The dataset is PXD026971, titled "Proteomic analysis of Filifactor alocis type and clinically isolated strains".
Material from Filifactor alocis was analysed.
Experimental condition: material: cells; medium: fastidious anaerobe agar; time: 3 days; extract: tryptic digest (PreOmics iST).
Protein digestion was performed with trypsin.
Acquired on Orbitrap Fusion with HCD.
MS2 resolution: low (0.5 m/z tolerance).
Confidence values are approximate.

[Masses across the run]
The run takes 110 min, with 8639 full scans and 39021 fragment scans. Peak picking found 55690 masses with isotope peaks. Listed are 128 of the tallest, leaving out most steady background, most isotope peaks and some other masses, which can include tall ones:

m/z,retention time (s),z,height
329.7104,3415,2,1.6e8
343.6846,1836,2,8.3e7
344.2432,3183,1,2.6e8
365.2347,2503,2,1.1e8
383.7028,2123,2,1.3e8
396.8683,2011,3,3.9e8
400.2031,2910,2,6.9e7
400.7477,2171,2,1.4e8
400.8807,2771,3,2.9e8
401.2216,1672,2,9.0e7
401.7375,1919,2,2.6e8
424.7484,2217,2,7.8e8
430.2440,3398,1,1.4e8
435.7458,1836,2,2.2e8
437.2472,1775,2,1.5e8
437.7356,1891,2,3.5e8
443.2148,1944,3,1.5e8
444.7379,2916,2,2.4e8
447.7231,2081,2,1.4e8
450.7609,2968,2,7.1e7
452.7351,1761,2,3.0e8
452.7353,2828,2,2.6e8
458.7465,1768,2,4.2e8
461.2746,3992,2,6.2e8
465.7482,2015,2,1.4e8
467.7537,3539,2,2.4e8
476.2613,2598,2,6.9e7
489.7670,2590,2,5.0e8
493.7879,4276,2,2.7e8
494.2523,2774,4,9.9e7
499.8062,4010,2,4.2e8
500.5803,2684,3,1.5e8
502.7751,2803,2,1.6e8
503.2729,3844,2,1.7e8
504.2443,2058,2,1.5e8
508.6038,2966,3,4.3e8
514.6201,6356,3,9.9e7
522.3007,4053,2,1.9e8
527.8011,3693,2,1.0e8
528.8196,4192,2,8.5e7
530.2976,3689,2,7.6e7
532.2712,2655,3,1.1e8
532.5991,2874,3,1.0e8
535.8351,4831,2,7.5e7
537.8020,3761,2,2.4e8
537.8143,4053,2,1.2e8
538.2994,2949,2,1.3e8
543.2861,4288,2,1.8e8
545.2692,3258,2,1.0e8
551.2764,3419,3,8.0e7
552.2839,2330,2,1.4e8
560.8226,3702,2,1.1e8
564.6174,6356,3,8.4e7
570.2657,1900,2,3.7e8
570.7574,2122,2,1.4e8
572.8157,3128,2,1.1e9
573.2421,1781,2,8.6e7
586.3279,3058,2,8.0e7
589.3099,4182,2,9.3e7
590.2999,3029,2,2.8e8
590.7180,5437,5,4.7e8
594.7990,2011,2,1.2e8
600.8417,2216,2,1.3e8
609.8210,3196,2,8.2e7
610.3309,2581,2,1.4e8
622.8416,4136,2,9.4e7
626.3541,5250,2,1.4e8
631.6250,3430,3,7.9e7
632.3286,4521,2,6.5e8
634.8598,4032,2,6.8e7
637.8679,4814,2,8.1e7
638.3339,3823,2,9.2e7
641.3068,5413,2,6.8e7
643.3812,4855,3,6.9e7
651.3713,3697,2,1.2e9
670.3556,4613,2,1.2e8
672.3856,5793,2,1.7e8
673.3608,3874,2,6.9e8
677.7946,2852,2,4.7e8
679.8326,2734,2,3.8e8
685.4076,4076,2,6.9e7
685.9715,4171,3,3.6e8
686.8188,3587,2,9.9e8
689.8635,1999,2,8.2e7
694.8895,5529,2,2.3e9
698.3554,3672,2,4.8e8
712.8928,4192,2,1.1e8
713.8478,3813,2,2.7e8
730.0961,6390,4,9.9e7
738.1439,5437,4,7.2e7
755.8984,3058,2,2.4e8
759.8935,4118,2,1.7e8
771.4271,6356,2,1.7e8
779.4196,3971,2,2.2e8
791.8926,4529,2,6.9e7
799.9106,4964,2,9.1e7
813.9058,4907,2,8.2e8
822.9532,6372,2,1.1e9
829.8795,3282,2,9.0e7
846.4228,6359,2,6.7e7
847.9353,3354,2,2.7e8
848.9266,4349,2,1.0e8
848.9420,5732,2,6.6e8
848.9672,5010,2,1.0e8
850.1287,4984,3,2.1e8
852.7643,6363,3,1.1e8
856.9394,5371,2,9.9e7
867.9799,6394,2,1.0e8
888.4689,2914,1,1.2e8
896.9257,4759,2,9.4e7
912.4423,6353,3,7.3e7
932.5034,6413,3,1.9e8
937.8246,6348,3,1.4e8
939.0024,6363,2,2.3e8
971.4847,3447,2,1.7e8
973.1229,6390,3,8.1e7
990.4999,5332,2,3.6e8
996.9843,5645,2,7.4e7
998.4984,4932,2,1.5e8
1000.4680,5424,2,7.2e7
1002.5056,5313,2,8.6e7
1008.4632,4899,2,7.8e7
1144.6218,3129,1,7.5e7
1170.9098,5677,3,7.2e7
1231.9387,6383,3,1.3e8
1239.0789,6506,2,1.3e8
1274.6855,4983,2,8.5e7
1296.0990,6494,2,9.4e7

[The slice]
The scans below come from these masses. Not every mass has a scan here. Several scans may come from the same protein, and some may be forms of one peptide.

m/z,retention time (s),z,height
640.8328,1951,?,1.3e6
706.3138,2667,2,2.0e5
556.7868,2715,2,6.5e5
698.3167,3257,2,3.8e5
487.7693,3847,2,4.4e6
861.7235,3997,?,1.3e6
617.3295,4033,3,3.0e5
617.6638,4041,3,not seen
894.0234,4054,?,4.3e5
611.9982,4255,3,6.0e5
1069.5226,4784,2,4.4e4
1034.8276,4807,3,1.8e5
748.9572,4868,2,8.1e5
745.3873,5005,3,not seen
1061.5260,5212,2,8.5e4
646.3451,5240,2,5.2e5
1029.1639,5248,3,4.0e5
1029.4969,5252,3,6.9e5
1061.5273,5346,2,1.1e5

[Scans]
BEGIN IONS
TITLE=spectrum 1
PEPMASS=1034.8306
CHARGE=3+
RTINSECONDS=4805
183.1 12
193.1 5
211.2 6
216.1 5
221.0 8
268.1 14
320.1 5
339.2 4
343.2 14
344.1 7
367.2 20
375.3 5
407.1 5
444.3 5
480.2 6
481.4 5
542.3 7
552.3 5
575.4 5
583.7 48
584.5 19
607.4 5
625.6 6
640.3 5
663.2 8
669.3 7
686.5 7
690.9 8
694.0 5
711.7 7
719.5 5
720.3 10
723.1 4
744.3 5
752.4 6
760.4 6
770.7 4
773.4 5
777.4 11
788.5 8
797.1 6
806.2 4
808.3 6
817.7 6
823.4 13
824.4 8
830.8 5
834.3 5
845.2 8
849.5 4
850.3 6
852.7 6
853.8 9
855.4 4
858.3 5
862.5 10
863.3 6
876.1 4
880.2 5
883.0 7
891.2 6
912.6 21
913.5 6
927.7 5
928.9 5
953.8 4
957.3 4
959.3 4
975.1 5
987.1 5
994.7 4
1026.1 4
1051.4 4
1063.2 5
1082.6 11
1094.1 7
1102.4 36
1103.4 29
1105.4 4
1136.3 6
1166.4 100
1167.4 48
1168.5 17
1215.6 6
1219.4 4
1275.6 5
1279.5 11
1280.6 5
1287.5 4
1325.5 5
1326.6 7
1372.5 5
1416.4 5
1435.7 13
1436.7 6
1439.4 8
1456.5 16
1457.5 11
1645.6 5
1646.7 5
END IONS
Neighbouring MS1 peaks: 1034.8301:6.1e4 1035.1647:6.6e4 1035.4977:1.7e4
What each peak is: {"343.2": "y3", "444.3": "y4", "607.4": "y5", "720.3": "y6", "1166.4": "y10", "583.7": "y10^2", "1279.5": "y11", "1435.7": "y13", "823.4": "y15^2", "221.0": "b2", "320.1": "b3", "407.1": "b4", "1325.5": "b12", "663.2": "b12^2", "1456.5": "b13", "777.4": "b14^2", "862.5": "b16^2", "1051.4": "y9-H2O", "1439.4": "b13-NH3", "193.1": "a2", "853.8": "b16-NH3^2 or b16-H2O^2", "1167.4": "y10+i", "1280.6": "y11+i", "1436.7": "y13+i", "1457.5": "b13+i"}
Possible identities:
* GYVSSEDNKTEDMPIGVIPM[Oxidation]DSIYTPVK via the M+1 peak [firm]
Source protein: DNA-directed RNA polymerase subunit alpha (rpoA, D6GQ45)

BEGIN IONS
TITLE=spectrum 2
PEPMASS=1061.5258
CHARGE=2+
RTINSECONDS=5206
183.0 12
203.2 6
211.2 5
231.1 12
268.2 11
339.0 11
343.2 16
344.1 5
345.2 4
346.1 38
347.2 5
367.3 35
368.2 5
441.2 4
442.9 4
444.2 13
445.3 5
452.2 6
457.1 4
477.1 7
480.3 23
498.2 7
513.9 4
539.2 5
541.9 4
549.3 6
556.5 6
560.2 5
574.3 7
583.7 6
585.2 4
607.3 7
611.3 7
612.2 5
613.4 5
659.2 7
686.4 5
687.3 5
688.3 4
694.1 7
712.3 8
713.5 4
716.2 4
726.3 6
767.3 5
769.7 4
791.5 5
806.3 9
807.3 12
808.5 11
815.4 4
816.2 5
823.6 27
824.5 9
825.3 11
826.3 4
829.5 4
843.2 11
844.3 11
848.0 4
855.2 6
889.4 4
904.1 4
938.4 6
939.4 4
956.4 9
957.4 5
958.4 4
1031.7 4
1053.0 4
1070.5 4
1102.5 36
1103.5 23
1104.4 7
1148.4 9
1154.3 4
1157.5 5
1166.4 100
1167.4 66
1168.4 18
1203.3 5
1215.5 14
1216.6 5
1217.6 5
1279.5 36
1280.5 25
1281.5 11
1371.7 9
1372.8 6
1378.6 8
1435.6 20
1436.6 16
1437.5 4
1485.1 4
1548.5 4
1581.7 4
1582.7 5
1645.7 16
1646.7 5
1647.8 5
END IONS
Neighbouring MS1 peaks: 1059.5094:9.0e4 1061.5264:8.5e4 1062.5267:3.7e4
What each peak is: {"343.2": "y3", "444.2": "y4", "607.3": "y5", "807.3": "y7", "1166.4": "y10", "583.7": "y10^2", "1279.5": "y11", "1378.6": "y12", "1435.6": "y13", "1645.7": "y15", "823.6": "y15^2", "231.1": "b2", "346.1": "b3", "477.1": "b4", "687.3": "b6", "843.2": "b8", "956.4": "b9", "1148.4": "y10-H2O", "726.3": "b7-H2O", "825.3": "b8-H2O", "938.4": "b9-H2O", "659.2": "a6", "716.2": "a7", "815.4": "a8", "445.3": "y4+i", "826.3": "b8-H2O+i", "939.4": "b9-H2O+i", "957.4": "b9+i", "1167.4": "y10+i", "1280.5": "y11+i", "1436.6": "y13+i", "1646.7": "y15+i"}
Possible identities:
* TEDMPIGVIPM[Oxidation]DSIYTPVK [firm]
Source protein: DNA-directed RNA polymerase subunit alpha (rpoA, D6GQ45)

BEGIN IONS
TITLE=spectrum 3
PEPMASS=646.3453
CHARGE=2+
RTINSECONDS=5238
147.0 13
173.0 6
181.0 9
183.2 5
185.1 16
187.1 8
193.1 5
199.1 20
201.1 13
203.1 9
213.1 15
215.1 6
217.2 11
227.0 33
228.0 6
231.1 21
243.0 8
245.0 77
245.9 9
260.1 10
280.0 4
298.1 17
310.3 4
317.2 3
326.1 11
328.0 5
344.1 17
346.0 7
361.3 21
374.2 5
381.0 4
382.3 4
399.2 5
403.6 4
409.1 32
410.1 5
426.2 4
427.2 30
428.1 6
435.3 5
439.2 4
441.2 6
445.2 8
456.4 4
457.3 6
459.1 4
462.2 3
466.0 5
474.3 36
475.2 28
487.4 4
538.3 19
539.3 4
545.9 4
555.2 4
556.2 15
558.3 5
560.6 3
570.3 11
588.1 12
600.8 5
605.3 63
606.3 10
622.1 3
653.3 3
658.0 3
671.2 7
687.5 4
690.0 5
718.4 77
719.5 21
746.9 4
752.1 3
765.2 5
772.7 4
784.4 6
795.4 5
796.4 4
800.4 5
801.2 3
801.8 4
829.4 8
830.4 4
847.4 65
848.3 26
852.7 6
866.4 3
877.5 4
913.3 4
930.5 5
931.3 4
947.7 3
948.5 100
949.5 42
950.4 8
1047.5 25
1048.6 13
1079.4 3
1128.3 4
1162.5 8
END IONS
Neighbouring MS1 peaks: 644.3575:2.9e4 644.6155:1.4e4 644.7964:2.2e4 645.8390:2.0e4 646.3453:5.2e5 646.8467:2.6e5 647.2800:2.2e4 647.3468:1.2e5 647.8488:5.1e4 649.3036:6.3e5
What each peak is: {"147.0": "y1", "260.1": "y2", "361.3": "y3", "474.3": "y4", "605.3": "y5", "718.4": "y6", "847.4": "y7", "948.5": "y8", "1047.5": "y9", "1162.5": "y10", "245.0": "b2", "344.1": "b3", "445.2": "b4", "457.3": "y4-NH3", "829.4": "y7-H2O", "930.5": "y8-H2O", "227.0": "b2-H2O", "326.1": "b3-H2O", "427.2": "b4-H2O", "556.2": "b5-H2O", "913.3": "b8-H2O", "606.3": "y5+i", "719.5": "y6+i", "848.3": "y7+i", "949.5": "y8+i", "1048.6": "y9+i"}
Possible identities:
* EDVTEIMLTLK [firm]
Source protein: DNA-directed RNA polymerase subunit alpha (rpoA, D6GQ45)

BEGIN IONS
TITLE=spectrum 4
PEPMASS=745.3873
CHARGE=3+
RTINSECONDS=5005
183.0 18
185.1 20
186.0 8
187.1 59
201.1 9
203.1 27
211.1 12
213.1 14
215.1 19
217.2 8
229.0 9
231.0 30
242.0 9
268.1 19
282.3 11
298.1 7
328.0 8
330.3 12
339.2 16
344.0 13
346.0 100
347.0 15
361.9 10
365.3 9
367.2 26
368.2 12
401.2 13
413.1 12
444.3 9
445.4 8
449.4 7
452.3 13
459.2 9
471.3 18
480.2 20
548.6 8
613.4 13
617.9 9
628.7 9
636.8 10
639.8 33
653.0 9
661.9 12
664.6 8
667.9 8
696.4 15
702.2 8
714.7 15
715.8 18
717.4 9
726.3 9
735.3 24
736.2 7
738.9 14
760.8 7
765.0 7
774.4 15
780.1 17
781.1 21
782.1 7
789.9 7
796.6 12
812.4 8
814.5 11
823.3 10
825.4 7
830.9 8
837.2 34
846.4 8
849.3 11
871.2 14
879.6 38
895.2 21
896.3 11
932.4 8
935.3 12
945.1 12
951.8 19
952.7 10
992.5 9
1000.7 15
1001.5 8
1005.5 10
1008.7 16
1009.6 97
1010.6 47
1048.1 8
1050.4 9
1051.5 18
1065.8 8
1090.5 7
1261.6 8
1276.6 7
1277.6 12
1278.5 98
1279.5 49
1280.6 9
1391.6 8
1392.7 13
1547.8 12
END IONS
Relative to scan 2, this peptide measures about 112.10 Da heavier. Recurring here: that scan's b2 and b3. Moved by the same mass, divided by the ion's charge: scan 2's y10 to 1278.5 (y11 here), y10^2 to 639.8 (y11^2 here), y11 to 1391.6 (y12 here), y13 to 1547.8 (y14 here), y15^2 to 879.6 (y16^2 here).
What each peak is: {"471.3": "y4", "735.3": "y6", "1050.4": "y9", "1278.5": "y11", "639.8": "y11^2", "1391.6": "y12", "696.4": "y12^2", "1547.8": "y14", "774.4": "y14^2", "830.9": "y15^2", "879.6": "y16^2", "945.1": "y17^2", "231.0": "b2", "346.0": "b3", "1261.6": "y11-NH3", "328.0": "b3-H2O", "825.4": "b8-H2O", "736.2": "y6+i", "1279.5": "y11+i"}
Possible identities:
* TEDMPIGVIPMDSIYTPVKK [firm]
Source protein: DNA-directed RNA polymerase subunit alpha (rpoA, D6GQ45)

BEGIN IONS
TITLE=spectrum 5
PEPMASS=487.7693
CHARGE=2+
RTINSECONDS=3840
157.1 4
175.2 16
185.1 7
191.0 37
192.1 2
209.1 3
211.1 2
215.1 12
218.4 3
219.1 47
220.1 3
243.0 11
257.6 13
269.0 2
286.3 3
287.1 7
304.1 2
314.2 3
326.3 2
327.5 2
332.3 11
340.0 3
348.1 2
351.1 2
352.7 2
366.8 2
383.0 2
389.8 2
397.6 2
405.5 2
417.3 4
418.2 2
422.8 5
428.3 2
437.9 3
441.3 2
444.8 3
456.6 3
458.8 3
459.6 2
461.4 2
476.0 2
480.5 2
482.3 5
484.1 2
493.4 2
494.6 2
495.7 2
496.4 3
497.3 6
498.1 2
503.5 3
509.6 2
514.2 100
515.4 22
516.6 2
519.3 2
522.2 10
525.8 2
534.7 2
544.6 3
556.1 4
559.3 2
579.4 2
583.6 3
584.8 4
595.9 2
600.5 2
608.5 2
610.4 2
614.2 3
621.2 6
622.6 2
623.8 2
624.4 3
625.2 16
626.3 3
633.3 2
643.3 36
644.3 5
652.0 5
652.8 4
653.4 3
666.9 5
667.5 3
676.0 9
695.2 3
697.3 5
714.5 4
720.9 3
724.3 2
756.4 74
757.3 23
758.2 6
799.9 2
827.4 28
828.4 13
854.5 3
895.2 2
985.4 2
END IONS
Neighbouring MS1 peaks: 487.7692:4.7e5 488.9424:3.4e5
What each peak is: {"175.2": "y1", "417.3": "y3", "514.2": "y4", "257.6": "y4^2", "643.3": "y5", "756.4": "y6", "827.4": "y7", "219.1": "b2", "332.3": "b3", "157.1": "y1-H2O", "287.1": "y2-NH3", "497.3": "y4-NH3", "625.2": "y5-H2O", "314.2": "b3-H2O", "653.4": "b6-H2O", "191.0": "a2", "418.2": "y3+i", "498.1": "y4-NH3+i", "515.4": "y4+i", "644.3": "y5+i", "757.3": "y6+i", "828.4": "y7+i"}
Possible identities:
* FALEPLER [firm]
Source protein: DNA-directed RNA polymerase subunit alpha (rpoA, D6GQ45)

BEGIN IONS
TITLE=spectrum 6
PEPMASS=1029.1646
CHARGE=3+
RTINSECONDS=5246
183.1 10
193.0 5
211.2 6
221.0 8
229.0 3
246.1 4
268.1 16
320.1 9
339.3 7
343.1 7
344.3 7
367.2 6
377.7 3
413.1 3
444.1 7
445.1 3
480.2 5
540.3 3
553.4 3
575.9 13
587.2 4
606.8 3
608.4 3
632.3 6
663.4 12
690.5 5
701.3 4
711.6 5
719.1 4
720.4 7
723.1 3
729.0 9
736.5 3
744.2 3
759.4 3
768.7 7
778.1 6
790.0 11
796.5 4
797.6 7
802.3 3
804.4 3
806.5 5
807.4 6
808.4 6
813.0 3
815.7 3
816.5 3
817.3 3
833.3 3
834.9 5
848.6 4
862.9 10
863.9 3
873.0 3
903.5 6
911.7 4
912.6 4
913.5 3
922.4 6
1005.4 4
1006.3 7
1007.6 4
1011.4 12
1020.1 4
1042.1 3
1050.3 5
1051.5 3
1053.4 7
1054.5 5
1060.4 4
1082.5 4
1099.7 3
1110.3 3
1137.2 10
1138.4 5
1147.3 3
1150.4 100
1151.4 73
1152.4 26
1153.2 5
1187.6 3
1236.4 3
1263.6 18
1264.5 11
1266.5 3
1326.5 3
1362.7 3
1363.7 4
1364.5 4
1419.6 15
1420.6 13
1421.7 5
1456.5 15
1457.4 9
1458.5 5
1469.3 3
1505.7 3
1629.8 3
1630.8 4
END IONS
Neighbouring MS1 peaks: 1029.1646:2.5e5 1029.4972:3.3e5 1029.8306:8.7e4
Against scan 2, the neutral mass is about 963.43 Da heavier. Shared peaks include scan 2's y3, y4 and y7.
What each peak is: {"246.1": "y2", "343.1": "y3", "444.1": "y4", "720.4": "y6", "807.4": "y7", "922.4": "y8", "1150.4": "y10", "575.9": "y10^2", "1263.6": "y11", "632.3": "y11^2", "1362.7": "y12", "1419.6": "y13", "1629.8": "y15", "221.0": "b2", "320.1": "b3", "663.4": "b12^2", "1456.5": "b13", "729.0": "b13^2", "1082.5": "b20^2", "229.0": "y2-NH3", "193.0": "a2", "445.1": "y4+i", "1151.4": "y10+i", "1264.5": "y11+i", "1457.4": "b13+i"}
Possible identities:
* GYVSSEDNKTEDMPIGVIPMDSIYTPVK [firm]
Source protein: DNA-directed RNA polymerase subunit alpha (rpoA, D6GQ45)

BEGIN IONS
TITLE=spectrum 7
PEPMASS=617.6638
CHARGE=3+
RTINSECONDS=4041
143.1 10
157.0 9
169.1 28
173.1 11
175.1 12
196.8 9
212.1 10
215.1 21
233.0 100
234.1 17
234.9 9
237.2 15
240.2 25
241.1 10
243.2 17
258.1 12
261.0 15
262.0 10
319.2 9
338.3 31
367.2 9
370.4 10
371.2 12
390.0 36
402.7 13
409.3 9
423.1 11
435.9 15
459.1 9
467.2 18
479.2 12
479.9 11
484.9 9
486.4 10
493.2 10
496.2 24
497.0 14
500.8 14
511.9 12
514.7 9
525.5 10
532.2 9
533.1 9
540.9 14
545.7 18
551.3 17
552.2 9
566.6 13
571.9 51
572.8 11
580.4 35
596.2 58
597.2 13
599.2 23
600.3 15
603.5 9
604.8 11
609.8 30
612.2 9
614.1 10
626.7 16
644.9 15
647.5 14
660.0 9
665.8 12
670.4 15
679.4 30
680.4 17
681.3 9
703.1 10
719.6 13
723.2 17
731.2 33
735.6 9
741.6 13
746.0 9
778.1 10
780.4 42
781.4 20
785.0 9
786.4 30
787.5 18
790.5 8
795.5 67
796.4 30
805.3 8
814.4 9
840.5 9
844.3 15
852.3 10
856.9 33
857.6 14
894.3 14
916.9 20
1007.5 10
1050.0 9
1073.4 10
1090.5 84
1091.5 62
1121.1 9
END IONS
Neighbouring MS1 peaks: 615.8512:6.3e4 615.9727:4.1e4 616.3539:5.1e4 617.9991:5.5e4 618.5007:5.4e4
What each peak is: {"175.1": "y1", "338.3": "y2", "467.2": "y3", "580.4": "y4", "679.4": "y5", "780.4": "y6", "1090.5": "y9", "609.8": "y10^2", "731.2": "y12^2", "795.5": "y13^2", "852.3": "y14^2", "261.0": "b2", "390.0": "b3", "857.6": "b7", "486.4": "b8^2", "233.0": "a2", "680.4": "y5+i", "781.4": "y6+i", "1091.5": "y9+i"}
Possible identities:
* M[Oxidation]IEIEKPNVTVLEYR via the M+1 peak [firm]
Source protein: DNA-directed RNA polymerase subunit alpha (rpoA, D6GQ45)

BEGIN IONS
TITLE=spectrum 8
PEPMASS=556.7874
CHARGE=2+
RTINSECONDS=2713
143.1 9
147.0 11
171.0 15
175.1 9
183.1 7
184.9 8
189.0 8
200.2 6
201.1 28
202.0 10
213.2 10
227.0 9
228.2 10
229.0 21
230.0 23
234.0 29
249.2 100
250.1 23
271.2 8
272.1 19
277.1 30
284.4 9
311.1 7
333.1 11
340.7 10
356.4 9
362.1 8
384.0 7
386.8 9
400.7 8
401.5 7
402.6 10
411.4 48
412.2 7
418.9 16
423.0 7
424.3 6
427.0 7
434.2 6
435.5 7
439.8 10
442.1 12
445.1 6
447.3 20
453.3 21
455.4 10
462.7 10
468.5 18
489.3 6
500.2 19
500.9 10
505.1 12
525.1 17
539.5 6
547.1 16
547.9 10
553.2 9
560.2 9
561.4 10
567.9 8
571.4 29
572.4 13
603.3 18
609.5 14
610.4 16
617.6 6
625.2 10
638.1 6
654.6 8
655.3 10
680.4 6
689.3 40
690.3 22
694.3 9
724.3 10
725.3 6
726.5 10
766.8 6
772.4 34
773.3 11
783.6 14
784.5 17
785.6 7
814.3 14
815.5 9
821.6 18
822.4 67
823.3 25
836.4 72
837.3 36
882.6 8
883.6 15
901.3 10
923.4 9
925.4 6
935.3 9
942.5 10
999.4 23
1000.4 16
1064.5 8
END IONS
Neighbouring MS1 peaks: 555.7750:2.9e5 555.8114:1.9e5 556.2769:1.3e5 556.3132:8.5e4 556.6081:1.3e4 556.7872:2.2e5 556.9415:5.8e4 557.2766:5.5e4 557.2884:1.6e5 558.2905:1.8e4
What each peak is: {"147.0": "y1", "234.0": "y2", "333.1": "y3", "447.3": "y4", "560.2": "y5", "689.3": "y6", "836.4": "y7", "418.9": "y7^2", "999.4": "y8", "500.2": "y8^2", "277.1": "b2", "553.2": "b4", "249.2": "a2", "690.3": "y6+i", "837.3": "y7+i", "1000.4": "y8+i"}
Possible identities:
* LYM[Oxidation]EINVSK [firm]
Source protein: DNA-directed RNA polymerase subunit alpha (rpoA, D6GQ45)

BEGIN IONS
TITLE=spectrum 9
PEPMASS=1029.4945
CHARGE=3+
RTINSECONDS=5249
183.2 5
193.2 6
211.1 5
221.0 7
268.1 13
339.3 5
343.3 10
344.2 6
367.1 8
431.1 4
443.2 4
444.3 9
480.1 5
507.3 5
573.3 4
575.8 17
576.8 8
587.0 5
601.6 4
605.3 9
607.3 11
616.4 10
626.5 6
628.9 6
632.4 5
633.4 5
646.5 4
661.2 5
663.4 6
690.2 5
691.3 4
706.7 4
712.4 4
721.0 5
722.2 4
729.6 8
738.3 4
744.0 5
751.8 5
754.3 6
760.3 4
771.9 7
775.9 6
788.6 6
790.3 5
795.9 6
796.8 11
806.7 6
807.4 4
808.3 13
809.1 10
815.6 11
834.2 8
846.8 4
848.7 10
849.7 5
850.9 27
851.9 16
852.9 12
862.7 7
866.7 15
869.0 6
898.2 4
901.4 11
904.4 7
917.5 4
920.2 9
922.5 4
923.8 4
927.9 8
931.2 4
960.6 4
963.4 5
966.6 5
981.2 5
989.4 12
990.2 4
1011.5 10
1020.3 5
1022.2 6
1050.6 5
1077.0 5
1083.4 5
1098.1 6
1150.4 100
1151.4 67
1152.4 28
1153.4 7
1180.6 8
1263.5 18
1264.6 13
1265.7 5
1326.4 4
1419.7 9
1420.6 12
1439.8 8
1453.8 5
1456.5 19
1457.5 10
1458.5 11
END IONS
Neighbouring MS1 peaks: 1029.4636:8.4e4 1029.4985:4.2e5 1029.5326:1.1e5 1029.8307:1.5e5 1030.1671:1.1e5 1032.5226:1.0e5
Against scan 6, this peptide measures about 0.99 Da heavier. Recurring here: scan 6's y3, y4, y7, y8, y10, y10^2, y11 and y13.
What each peak is: {"343.3": "y3", "444.3": "y4", "607.3": "y5", "807.4": "y7", "922.5": "y8", "1150.4": "y10", "575.8": "y10^2", "1263.5": "y11", "1419.7": "y13", "815.6": "y15^2", "221.0": "b2", "738.3": "b7", "981.2": "b9", "1326.4": "b12", "834.2": "b15^2", "862.7": "b16^2", "963.4": "b9-H2O", "1151.4": "y10+i", "1264.6": "y11+i"}
Possible identities:
* GYVSSEDN[Deamidated]KTEDMPIGVIPMDSIYTPVK [fair]
* GYVSSEDNKTEDMPIGVIPMDSIYTPVK via the M+1 peak [speculative]
Source protein: DNA-directed RNA polymerase subunit alpha (rpoA, D6GQ45)

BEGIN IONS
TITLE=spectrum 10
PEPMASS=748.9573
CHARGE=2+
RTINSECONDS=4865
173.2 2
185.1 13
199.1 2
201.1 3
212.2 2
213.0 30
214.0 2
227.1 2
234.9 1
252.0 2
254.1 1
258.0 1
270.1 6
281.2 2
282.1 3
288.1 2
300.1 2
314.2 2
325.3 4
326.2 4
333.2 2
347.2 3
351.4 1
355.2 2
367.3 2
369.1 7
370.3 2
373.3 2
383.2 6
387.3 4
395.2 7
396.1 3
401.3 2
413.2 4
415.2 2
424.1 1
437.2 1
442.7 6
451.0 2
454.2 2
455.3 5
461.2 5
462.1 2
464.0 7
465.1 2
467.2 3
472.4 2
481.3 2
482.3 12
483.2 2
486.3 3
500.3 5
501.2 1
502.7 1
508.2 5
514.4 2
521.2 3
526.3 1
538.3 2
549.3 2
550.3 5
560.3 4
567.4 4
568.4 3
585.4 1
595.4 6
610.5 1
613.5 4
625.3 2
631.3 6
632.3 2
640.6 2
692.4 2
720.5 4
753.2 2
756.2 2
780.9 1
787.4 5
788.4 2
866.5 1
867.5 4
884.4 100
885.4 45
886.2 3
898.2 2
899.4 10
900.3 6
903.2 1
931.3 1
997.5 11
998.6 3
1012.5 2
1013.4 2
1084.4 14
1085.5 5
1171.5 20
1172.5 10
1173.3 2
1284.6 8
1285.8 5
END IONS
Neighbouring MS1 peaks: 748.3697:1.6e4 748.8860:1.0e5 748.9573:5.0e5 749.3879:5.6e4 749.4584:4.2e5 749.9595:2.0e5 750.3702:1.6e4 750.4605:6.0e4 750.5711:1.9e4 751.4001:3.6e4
What each peak is: {"347.2": "y3", "461.2": "y4", "560.3": "y5", "631.3": "y6", "787.4": "y8", "884.4": "y9", "442.7": "y9^2", "997.5": "y10", "1084.4": "y11", "1171.5": "y12", "1284.6": "y13", "213.0": "b2", "326.2": "b3", "413.2": "b4", "500.3": "b5", "395.2": "b4-H2O", "482.3": "b5-H2O", "595.4": "b6-H2O", "185.1": "a2", "462.1": "y4+i", "483.2": "b5-H2O+i", "501.2": "b5+i", "632.3": "y6+i", "788.4": "y8+i", "885.4": "y9+i", "998.6": "y10+i", "1085.5": "y11+i", "1172.5": "y12+i", "1285.8": "y13+i"}
Possible identities:
* VLLSSLPGVAVNSIK [firm]
Source protein: DNA-directed RNA polymerase subunit alpha (rpoA, D6GQ45)

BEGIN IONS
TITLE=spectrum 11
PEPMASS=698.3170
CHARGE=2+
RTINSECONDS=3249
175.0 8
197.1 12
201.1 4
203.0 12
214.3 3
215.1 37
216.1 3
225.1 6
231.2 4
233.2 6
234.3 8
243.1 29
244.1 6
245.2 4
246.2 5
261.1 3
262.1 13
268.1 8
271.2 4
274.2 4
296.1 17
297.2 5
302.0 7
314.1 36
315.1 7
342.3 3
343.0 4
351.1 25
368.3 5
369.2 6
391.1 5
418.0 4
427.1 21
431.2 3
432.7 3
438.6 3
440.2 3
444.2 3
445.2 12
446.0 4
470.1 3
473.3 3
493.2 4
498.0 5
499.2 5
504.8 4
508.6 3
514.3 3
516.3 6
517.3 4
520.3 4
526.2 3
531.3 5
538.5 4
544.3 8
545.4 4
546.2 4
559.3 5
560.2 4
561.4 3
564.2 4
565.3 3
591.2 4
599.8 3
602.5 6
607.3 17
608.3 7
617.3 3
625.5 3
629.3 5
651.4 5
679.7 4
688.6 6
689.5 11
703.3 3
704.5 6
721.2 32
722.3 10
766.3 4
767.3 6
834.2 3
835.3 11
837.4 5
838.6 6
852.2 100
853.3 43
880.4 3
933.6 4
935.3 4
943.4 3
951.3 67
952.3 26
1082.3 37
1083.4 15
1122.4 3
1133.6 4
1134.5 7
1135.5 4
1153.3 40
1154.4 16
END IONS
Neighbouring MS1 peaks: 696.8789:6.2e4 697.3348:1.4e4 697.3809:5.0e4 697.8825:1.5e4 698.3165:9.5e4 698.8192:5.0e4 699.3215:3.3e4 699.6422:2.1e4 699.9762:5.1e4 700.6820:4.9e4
What each peak is: {"175.0": "y1", "262.1": "y2", "391.1": "y3", "607.3": "y5", "721.2": "y6", "852.2": "y7", "951.3": "y8", "1082.3": "y9", "1153.3": "y10", "243.1": "b2", "314.1": "b3", "445.2": "b4", "544.3": "b5", "1134.5": "b10", "703.3": "y6-H2O", "835.3": "y7-NH3", "225.1": "b2-H2O", "296.1": "b3-H2O", "526.2": "b5-H2O", "215.1": "a2", "516.3": "a5", "427.1": "b4-H2O or y7^2", "689.5": "prec-H2O^2", "446.0": "b4+i", "545.4": "b5+i", "608.3": "y5+i", "722.3": "y6+i", "853.3": "y7+i", "952.3": "y8+i", "1083.4": "y9+i", "1154.4": "y10+i"}
Possible identities:
* ELAMVMNSEESR [firm]
Source protein: DNA-directed RNA polymerase subunit alpha (rpoA, D6GQ45)

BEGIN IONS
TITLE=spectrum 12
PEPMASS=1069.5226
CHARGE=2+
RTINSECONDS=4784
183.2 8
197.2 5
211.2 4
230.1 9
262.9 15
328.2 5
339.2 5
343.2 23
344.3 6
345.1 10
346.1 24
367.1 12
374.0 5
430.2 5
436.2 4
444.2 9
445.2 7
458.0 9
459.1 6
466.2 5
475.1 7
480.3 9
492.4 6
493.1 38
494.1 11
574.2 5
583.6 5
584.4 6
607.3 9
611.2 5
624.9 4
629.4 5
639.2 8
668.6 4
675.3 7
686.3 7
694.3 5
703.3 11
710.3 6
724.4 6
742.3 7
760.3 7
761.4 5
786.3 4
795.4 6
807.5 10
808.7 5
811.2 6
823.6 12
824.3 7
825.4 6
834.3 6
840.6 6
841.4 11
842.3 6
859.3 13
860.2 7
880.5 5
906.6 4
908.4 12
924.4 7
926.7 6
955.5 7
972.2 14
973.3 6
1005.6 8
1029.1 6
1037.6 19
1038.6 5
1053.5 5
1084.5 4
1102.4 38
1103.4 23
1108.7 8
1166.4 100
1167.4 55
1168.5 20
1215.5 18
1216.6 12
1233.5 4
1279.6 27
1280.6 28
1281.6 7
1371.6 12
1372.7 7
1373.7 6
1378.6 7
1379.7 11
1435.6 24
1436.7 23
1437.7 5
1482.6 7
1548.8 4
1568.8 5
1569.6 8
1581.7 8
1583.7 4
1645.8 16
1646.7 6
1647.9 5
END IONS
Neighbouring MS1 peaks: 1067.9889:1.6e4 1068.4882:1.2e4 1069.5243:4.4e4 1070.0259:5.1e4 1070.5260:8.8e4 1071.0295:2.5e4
Compared with scan 2, the neutral mass is about 15.99 Da heavier. Recurring here: scan 2's y5, y7, y10, y11, y12, y13, y15 and y15^2. Shifted by that mass: that scan's b4 to 493.1, b6 to 703.3, b8 to 859.3.
What each peak is: {"343.2": "y3", "444.2": "y4", "607.3": "y5", "807.5": "y7", "1166.4": "y10", "1279.6": "y11", "1378.6": "y12", "1435.6": "y13", "1548.8": "y14", "1645.8": "y15", "823.6": "y15^2", "346.1": "b3", "493.1": "b4", "703.3": "b6", "760.3": "b7", "859.3": "b8", "328.2": "b3-H2O", "475.1": "b4-H2O", "742.3": "b7-H2O", "841.4": "b8-H2O", "675.3": "a6", "494.1": "b4+i", "808.7": "y7+i", "860.2": "b8+i", "1167.4": "y10+i", "1436.7": "y13+i", "1646.7": "y15+i"}
Possible identities:
* TEDM[Oxidation]PIGVIPM[Oxidation]DSIYTPVK [firm]
Source protein: DNA-directed RNA polymerase subunit alpha (rpoA, D6GQ45)

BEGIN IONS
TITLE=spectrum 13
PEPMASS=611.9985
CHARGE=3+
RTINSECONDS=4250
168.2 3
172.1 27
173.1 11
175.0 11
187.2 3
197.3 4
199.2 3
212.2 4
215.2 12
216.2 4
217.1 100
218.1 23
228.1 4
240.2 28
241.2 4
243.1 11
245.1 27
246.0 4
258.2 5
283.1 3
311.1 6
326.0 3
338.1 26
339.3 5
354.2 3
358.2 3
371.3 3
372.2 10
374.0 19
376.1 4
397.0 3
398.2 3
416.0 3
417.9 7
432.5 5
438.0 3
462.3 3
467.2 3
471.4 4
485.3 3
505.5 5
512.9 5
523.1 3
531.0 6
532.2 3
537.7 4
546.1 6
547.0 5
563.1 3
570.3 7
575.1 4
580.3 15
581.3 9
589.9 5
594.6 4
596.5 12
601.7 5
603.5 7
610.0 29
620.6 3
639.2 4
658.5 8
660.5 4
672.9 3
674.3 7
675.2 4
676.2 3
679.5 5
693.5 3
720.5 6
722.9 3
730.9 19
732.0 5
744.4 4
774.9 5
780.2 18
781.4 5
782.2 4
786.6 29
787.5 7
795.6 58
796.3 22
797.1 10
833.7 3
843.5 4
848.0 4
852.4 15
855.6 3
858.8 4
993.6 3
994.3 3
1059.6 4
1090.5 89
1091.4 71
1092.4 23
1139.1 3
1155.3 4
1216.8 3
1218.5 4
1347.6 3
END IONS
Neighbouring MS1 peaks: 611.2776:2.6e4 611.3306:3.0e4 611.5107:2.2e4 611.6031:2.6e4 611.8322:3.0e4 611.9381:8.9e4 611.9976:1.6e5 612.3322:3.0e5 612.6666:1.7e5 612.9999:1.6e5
What each peak is: {"175.0": "y1", "338.1": "y2", "467.2": "y3", "580.3": "y4", "679.5": "y5", "780.2": "y6", "993.6": "y8", "1090.5": "y9", "1218.5": "y10", "610.0": "y10^2", "1347.6": "y11", "674.3": "y11^2", "730.9": "y12^2", "795.6": "y13^2", "852.4": "y14^2", "245.1": "b2", "374.0": "b3", "744.4": "b6", "786.6": "y13-H2O^2", "217.1": "a2", "781.4": "y6+i", "1091.4": "y9+i"}
Possible identities:
* MIEIEKPNVTVLEYR [firm]
Source protein: DNA-directed RNA polymerase subunit alpha (rpoA, D6GQ45)

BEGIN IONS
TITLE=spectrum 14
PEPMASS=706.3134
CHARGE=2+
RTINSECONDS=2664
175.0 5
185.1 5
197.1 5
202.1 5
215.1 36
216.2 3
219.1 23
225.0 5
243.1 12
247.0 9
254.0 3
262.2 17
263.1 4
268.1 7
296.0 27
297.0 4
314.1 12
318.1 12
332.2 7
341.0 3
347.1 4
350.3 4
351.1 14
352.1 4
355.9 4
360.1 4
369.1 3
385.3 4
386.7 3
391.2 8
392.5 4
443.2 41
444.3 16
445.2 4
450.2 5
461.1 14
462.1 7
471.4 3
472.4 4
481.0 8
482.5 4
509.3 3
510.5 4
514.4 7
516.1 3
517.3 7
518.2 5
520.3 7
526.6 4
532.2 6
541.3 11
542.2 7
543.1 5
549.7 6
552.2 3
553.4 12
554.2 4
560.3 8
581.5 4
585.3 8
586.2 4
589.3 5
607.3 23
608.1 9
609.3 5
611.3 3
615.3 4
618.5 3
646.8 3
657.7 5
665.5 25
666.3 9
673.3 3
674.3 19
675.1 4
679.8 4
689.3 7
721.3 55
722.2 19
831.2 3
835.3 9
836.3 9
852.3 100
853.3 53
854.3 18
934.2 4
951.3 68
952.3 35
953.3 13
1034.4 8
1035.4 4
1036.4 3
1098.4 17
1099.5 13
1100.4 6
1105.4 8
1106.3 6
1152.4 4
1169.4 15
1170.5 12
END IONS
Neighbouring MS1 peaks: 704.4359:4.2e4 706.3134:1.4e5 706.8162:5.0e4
Relative to scan 11, the neutral mass is about 15.99 Da heavier. Shared peaks include scan 11's b3, y1, y2, y3, y5, y6, y7 and y8. Moved by the same mass: that scan's b4 to 461.1, b5 to 560.3, y9 to 1098.4, y10 to 1169.4.
What each peak is: {"175.0": "y1", "262.2": "y2", "391.2": "y3", "520.3": "y4", "607.3": "y5", "721.3": "y6", "852.3": "y7", "951.3": "y8", "1098.4": "y9", "1169.4": "y10", "243.1": "b2", "314.1": "b3", "461.1": "b4", "560.3": "b5", "589.3": "y5-H2O", "835.3": "y7-NH3", "1152.4": "y10-NH3", "225.0": "b2-H2O", "296.0": "b3-H2O", "443.2": "b4-H2O", "673.3": "b6-H2O", "215.1": "a2", "532.2": "a5", "444.3": "b4-H2O+i", "608.1": "y5+i", "722.2": "y6+i", "853.3": "y7+i", "952.3": "y8+i", "1099.5": "y9+i", "1170.5": "y10+i"}
Possible identities:
* ELAM[Oxidation]VMNSEESR [firm]
Source protein: DNA-directed RNA polymerase subunit alpha (rpoA, D6GQ45)

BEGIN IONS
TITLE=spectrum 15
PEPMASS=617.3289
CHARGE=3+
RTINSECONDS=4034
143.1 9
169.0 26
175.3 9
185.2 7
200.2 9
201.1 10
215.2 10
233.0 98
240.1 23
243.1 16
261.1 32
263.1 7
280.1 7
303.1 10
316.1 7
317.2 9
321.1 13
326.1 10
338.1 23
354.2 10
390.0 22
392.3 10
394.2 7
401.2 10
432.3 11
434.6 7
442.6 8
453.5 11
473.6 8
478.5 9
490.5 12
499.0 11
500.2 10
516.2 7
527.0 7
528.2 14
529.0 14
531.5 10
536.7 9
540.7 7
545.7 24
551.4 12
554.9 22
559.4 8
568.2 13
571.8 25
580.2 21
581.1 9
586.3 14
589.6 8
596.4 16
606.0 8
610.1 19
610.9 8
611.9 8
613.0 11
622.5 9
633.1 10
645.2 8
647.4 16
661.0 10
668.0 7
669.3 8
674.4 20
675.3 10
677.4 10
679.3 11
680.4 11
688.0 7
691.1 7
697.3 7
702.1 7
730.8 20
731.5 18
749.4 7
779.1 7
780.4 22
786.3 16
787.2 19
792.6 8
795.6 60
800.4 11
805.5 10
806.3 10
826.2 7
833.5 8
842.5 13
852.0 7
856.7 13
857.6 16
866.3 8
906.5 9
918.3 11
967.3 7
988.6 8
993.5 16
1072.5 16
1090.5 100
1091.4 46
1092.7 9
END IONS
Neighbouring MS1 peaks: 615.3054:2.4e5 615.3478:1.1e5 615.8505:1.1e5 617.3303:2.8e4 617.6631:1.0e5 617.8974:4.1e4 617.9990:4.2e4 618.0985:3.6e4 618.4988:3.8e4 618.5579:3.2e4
Compared with scan 13, this peptide measures about 15.99 Da heavier. The peaks in common include that scan's y5, y6, y8, y9, y11^2, y12^2, y13^2 and y14^2. Shifted by that mass: that scan's b2 to 261.1, b3 to 390.0.
What each peak is: {"338.1": "y2", "580.2": "y4", "679.3": "y5", "780.4": "y6", "993.5": "y8", "1090.5": "y9", "545.7": "y9^2", "674.4": "y11^2", "730.8": "y12^2", "795.6": "y13^2", "852.0": "y14^2", "261.1": "b2", "390.0": "b3", "586.3": "b10^2", "321.1": "y2-NH3", "233.0": "a2", "581.1": "y4+i", "1091.4": "y9+i"}
Possible identities:
* M[Oxidation]IEIEKPNVTVLEYR [firm]
Source protein: DNA-directed RNA polymerase subunit alpha (rpoA, D6GQ45)

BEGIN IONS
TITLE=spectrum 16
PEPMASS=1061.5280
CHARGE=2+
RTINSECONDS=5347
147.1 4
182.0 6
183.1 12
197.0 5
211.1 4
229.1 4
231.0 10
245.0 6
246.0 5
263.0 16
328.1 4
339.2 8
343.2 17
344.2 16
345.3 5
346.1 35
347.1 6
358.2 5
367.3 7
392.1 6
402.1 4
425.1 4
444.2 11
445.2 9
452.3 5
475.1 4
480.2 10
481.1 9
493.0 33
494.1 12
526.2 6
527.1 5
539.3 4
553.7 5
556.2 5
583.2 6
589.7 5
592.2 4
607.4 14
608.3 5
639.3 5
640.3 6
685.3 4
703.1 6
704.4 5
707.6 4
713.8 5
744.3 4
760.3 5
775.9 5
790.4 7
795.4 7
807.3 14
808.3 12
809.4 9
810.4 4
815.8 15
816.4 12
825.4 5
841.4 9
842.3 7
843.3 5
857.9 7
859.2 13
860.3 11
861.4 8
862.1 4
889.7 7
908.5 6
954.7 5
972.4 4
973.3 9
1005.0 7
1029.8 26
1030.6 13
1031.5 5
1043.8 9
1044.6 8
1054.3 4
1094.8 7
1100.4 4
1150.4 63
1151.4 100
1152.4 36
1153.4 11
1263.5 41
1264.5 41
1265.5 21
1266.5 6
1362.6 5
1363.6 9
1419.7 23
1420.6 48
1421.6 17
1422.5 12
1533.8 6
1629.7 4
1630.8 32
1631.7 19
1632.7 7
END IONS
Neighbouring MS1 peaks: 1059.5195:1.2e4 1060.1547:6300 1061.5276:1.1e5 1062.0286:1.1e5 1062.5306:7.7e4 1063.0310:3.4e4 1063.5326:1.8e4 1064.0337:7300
The same precursor as scan 2, but 2 min later. A modification may sit on another residue here, which would move the fragments between the two sites. The peaks in common include scan 2's b2, b3, y3, y4, y5 and y7.
What each peak is: {"147.1": "y1", "343.2": "y3", "444.2": "y4", "607.4": "y5", "807.3": "y7", "1150.4": "y10", "1263.5": "y11", "1362.6": "y12", "1419.7": "y13", "1629.7": "y15", "815.8": "y15^2", "231.0": "b2", "346.1": "b3", "493.0": "b4", "703.1": "b6", "760.3": "b7", "859.2": "b8", "972.4": "b9", "229.1": "y2-NH3", "790.4": "y7-NH3", "328.1": "b3-H2O", "475.1": "b4-H2O", "685.3": "b6-H2O", "841.4": "b8-H2O", "494.1": "b4+i", "608.3": "y5+i"}
Possible identities:
* TEDM[Oxidation]PIGVIPMDSIYTPVK [firm]
Source protein: DNA-directed RNA polymerase subunit alpha (rpoA, D6GQ45)

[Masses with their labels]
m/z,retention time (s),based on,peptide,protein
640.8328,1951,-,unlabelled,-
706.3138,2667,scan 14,ELAM[Oxidation]VMNSEESR,rpoA
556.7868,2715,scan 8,LYM[Oxidation]EINVSK,rpoA
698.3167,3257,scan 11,ELAMVMNSEESR,rpoA
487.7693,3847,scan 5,FALEPLER,rpoA
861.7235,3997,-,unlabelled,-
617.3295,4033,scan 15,M[Oxidation]IEIEKPNVTVLEYR,rpoA
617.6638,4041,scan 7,M[Oxidation]IEIEKPNVTVLEYR via the M+1 peak,rpoA
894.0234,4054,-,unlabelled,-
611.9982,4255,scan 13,MIEIEKPNVTVLEYR,rpoA
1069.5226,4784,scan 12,TEDM[Oxidation]PIGVIPM[Oxidation]DSIYTPVK,rpoA
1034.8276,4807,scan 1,GYVSSEDNKTEDMPIGVIPM[Oxidation]DSIYTPVK via the M+1 peak,rpoA
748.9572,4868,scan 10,VLLSSLPGVAVNSIK,rpoA
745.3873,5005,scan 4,TEDMPIGVIPMDSIYTPVKK,rpoA
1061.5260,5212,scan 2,TEDMPIGVIPM[Oxidation]DSIYTPVK,rpoA
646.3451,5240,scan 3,EDVTEIMLTLK,rpoA
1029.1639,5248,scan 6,GYVSSEDNKTEDMPIGVIPMDSIYTPVK,rpoA
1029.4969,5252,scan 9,GYVSSEDN[Deamidated]KTEDMPIGVIPMDSIYTPVK (uncertain),rpoA
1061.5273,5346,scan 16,TEDM[Oxidation]PIGVIPMDSIYTPVK,rpoA

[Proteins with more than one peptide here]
- Scans 1, 2, 3, 4, 5, 6, 7, 8, 9, 10, 11, 12, 13, 14, 15 and 16: 9 peptides of DNA-directed RNA polymerase subunit alpha (rpoA, D6GQ45). These scans cover residues 1-15, 21-28, 41-55, 71-93, 136-144 and 147-175 of its 315 residues.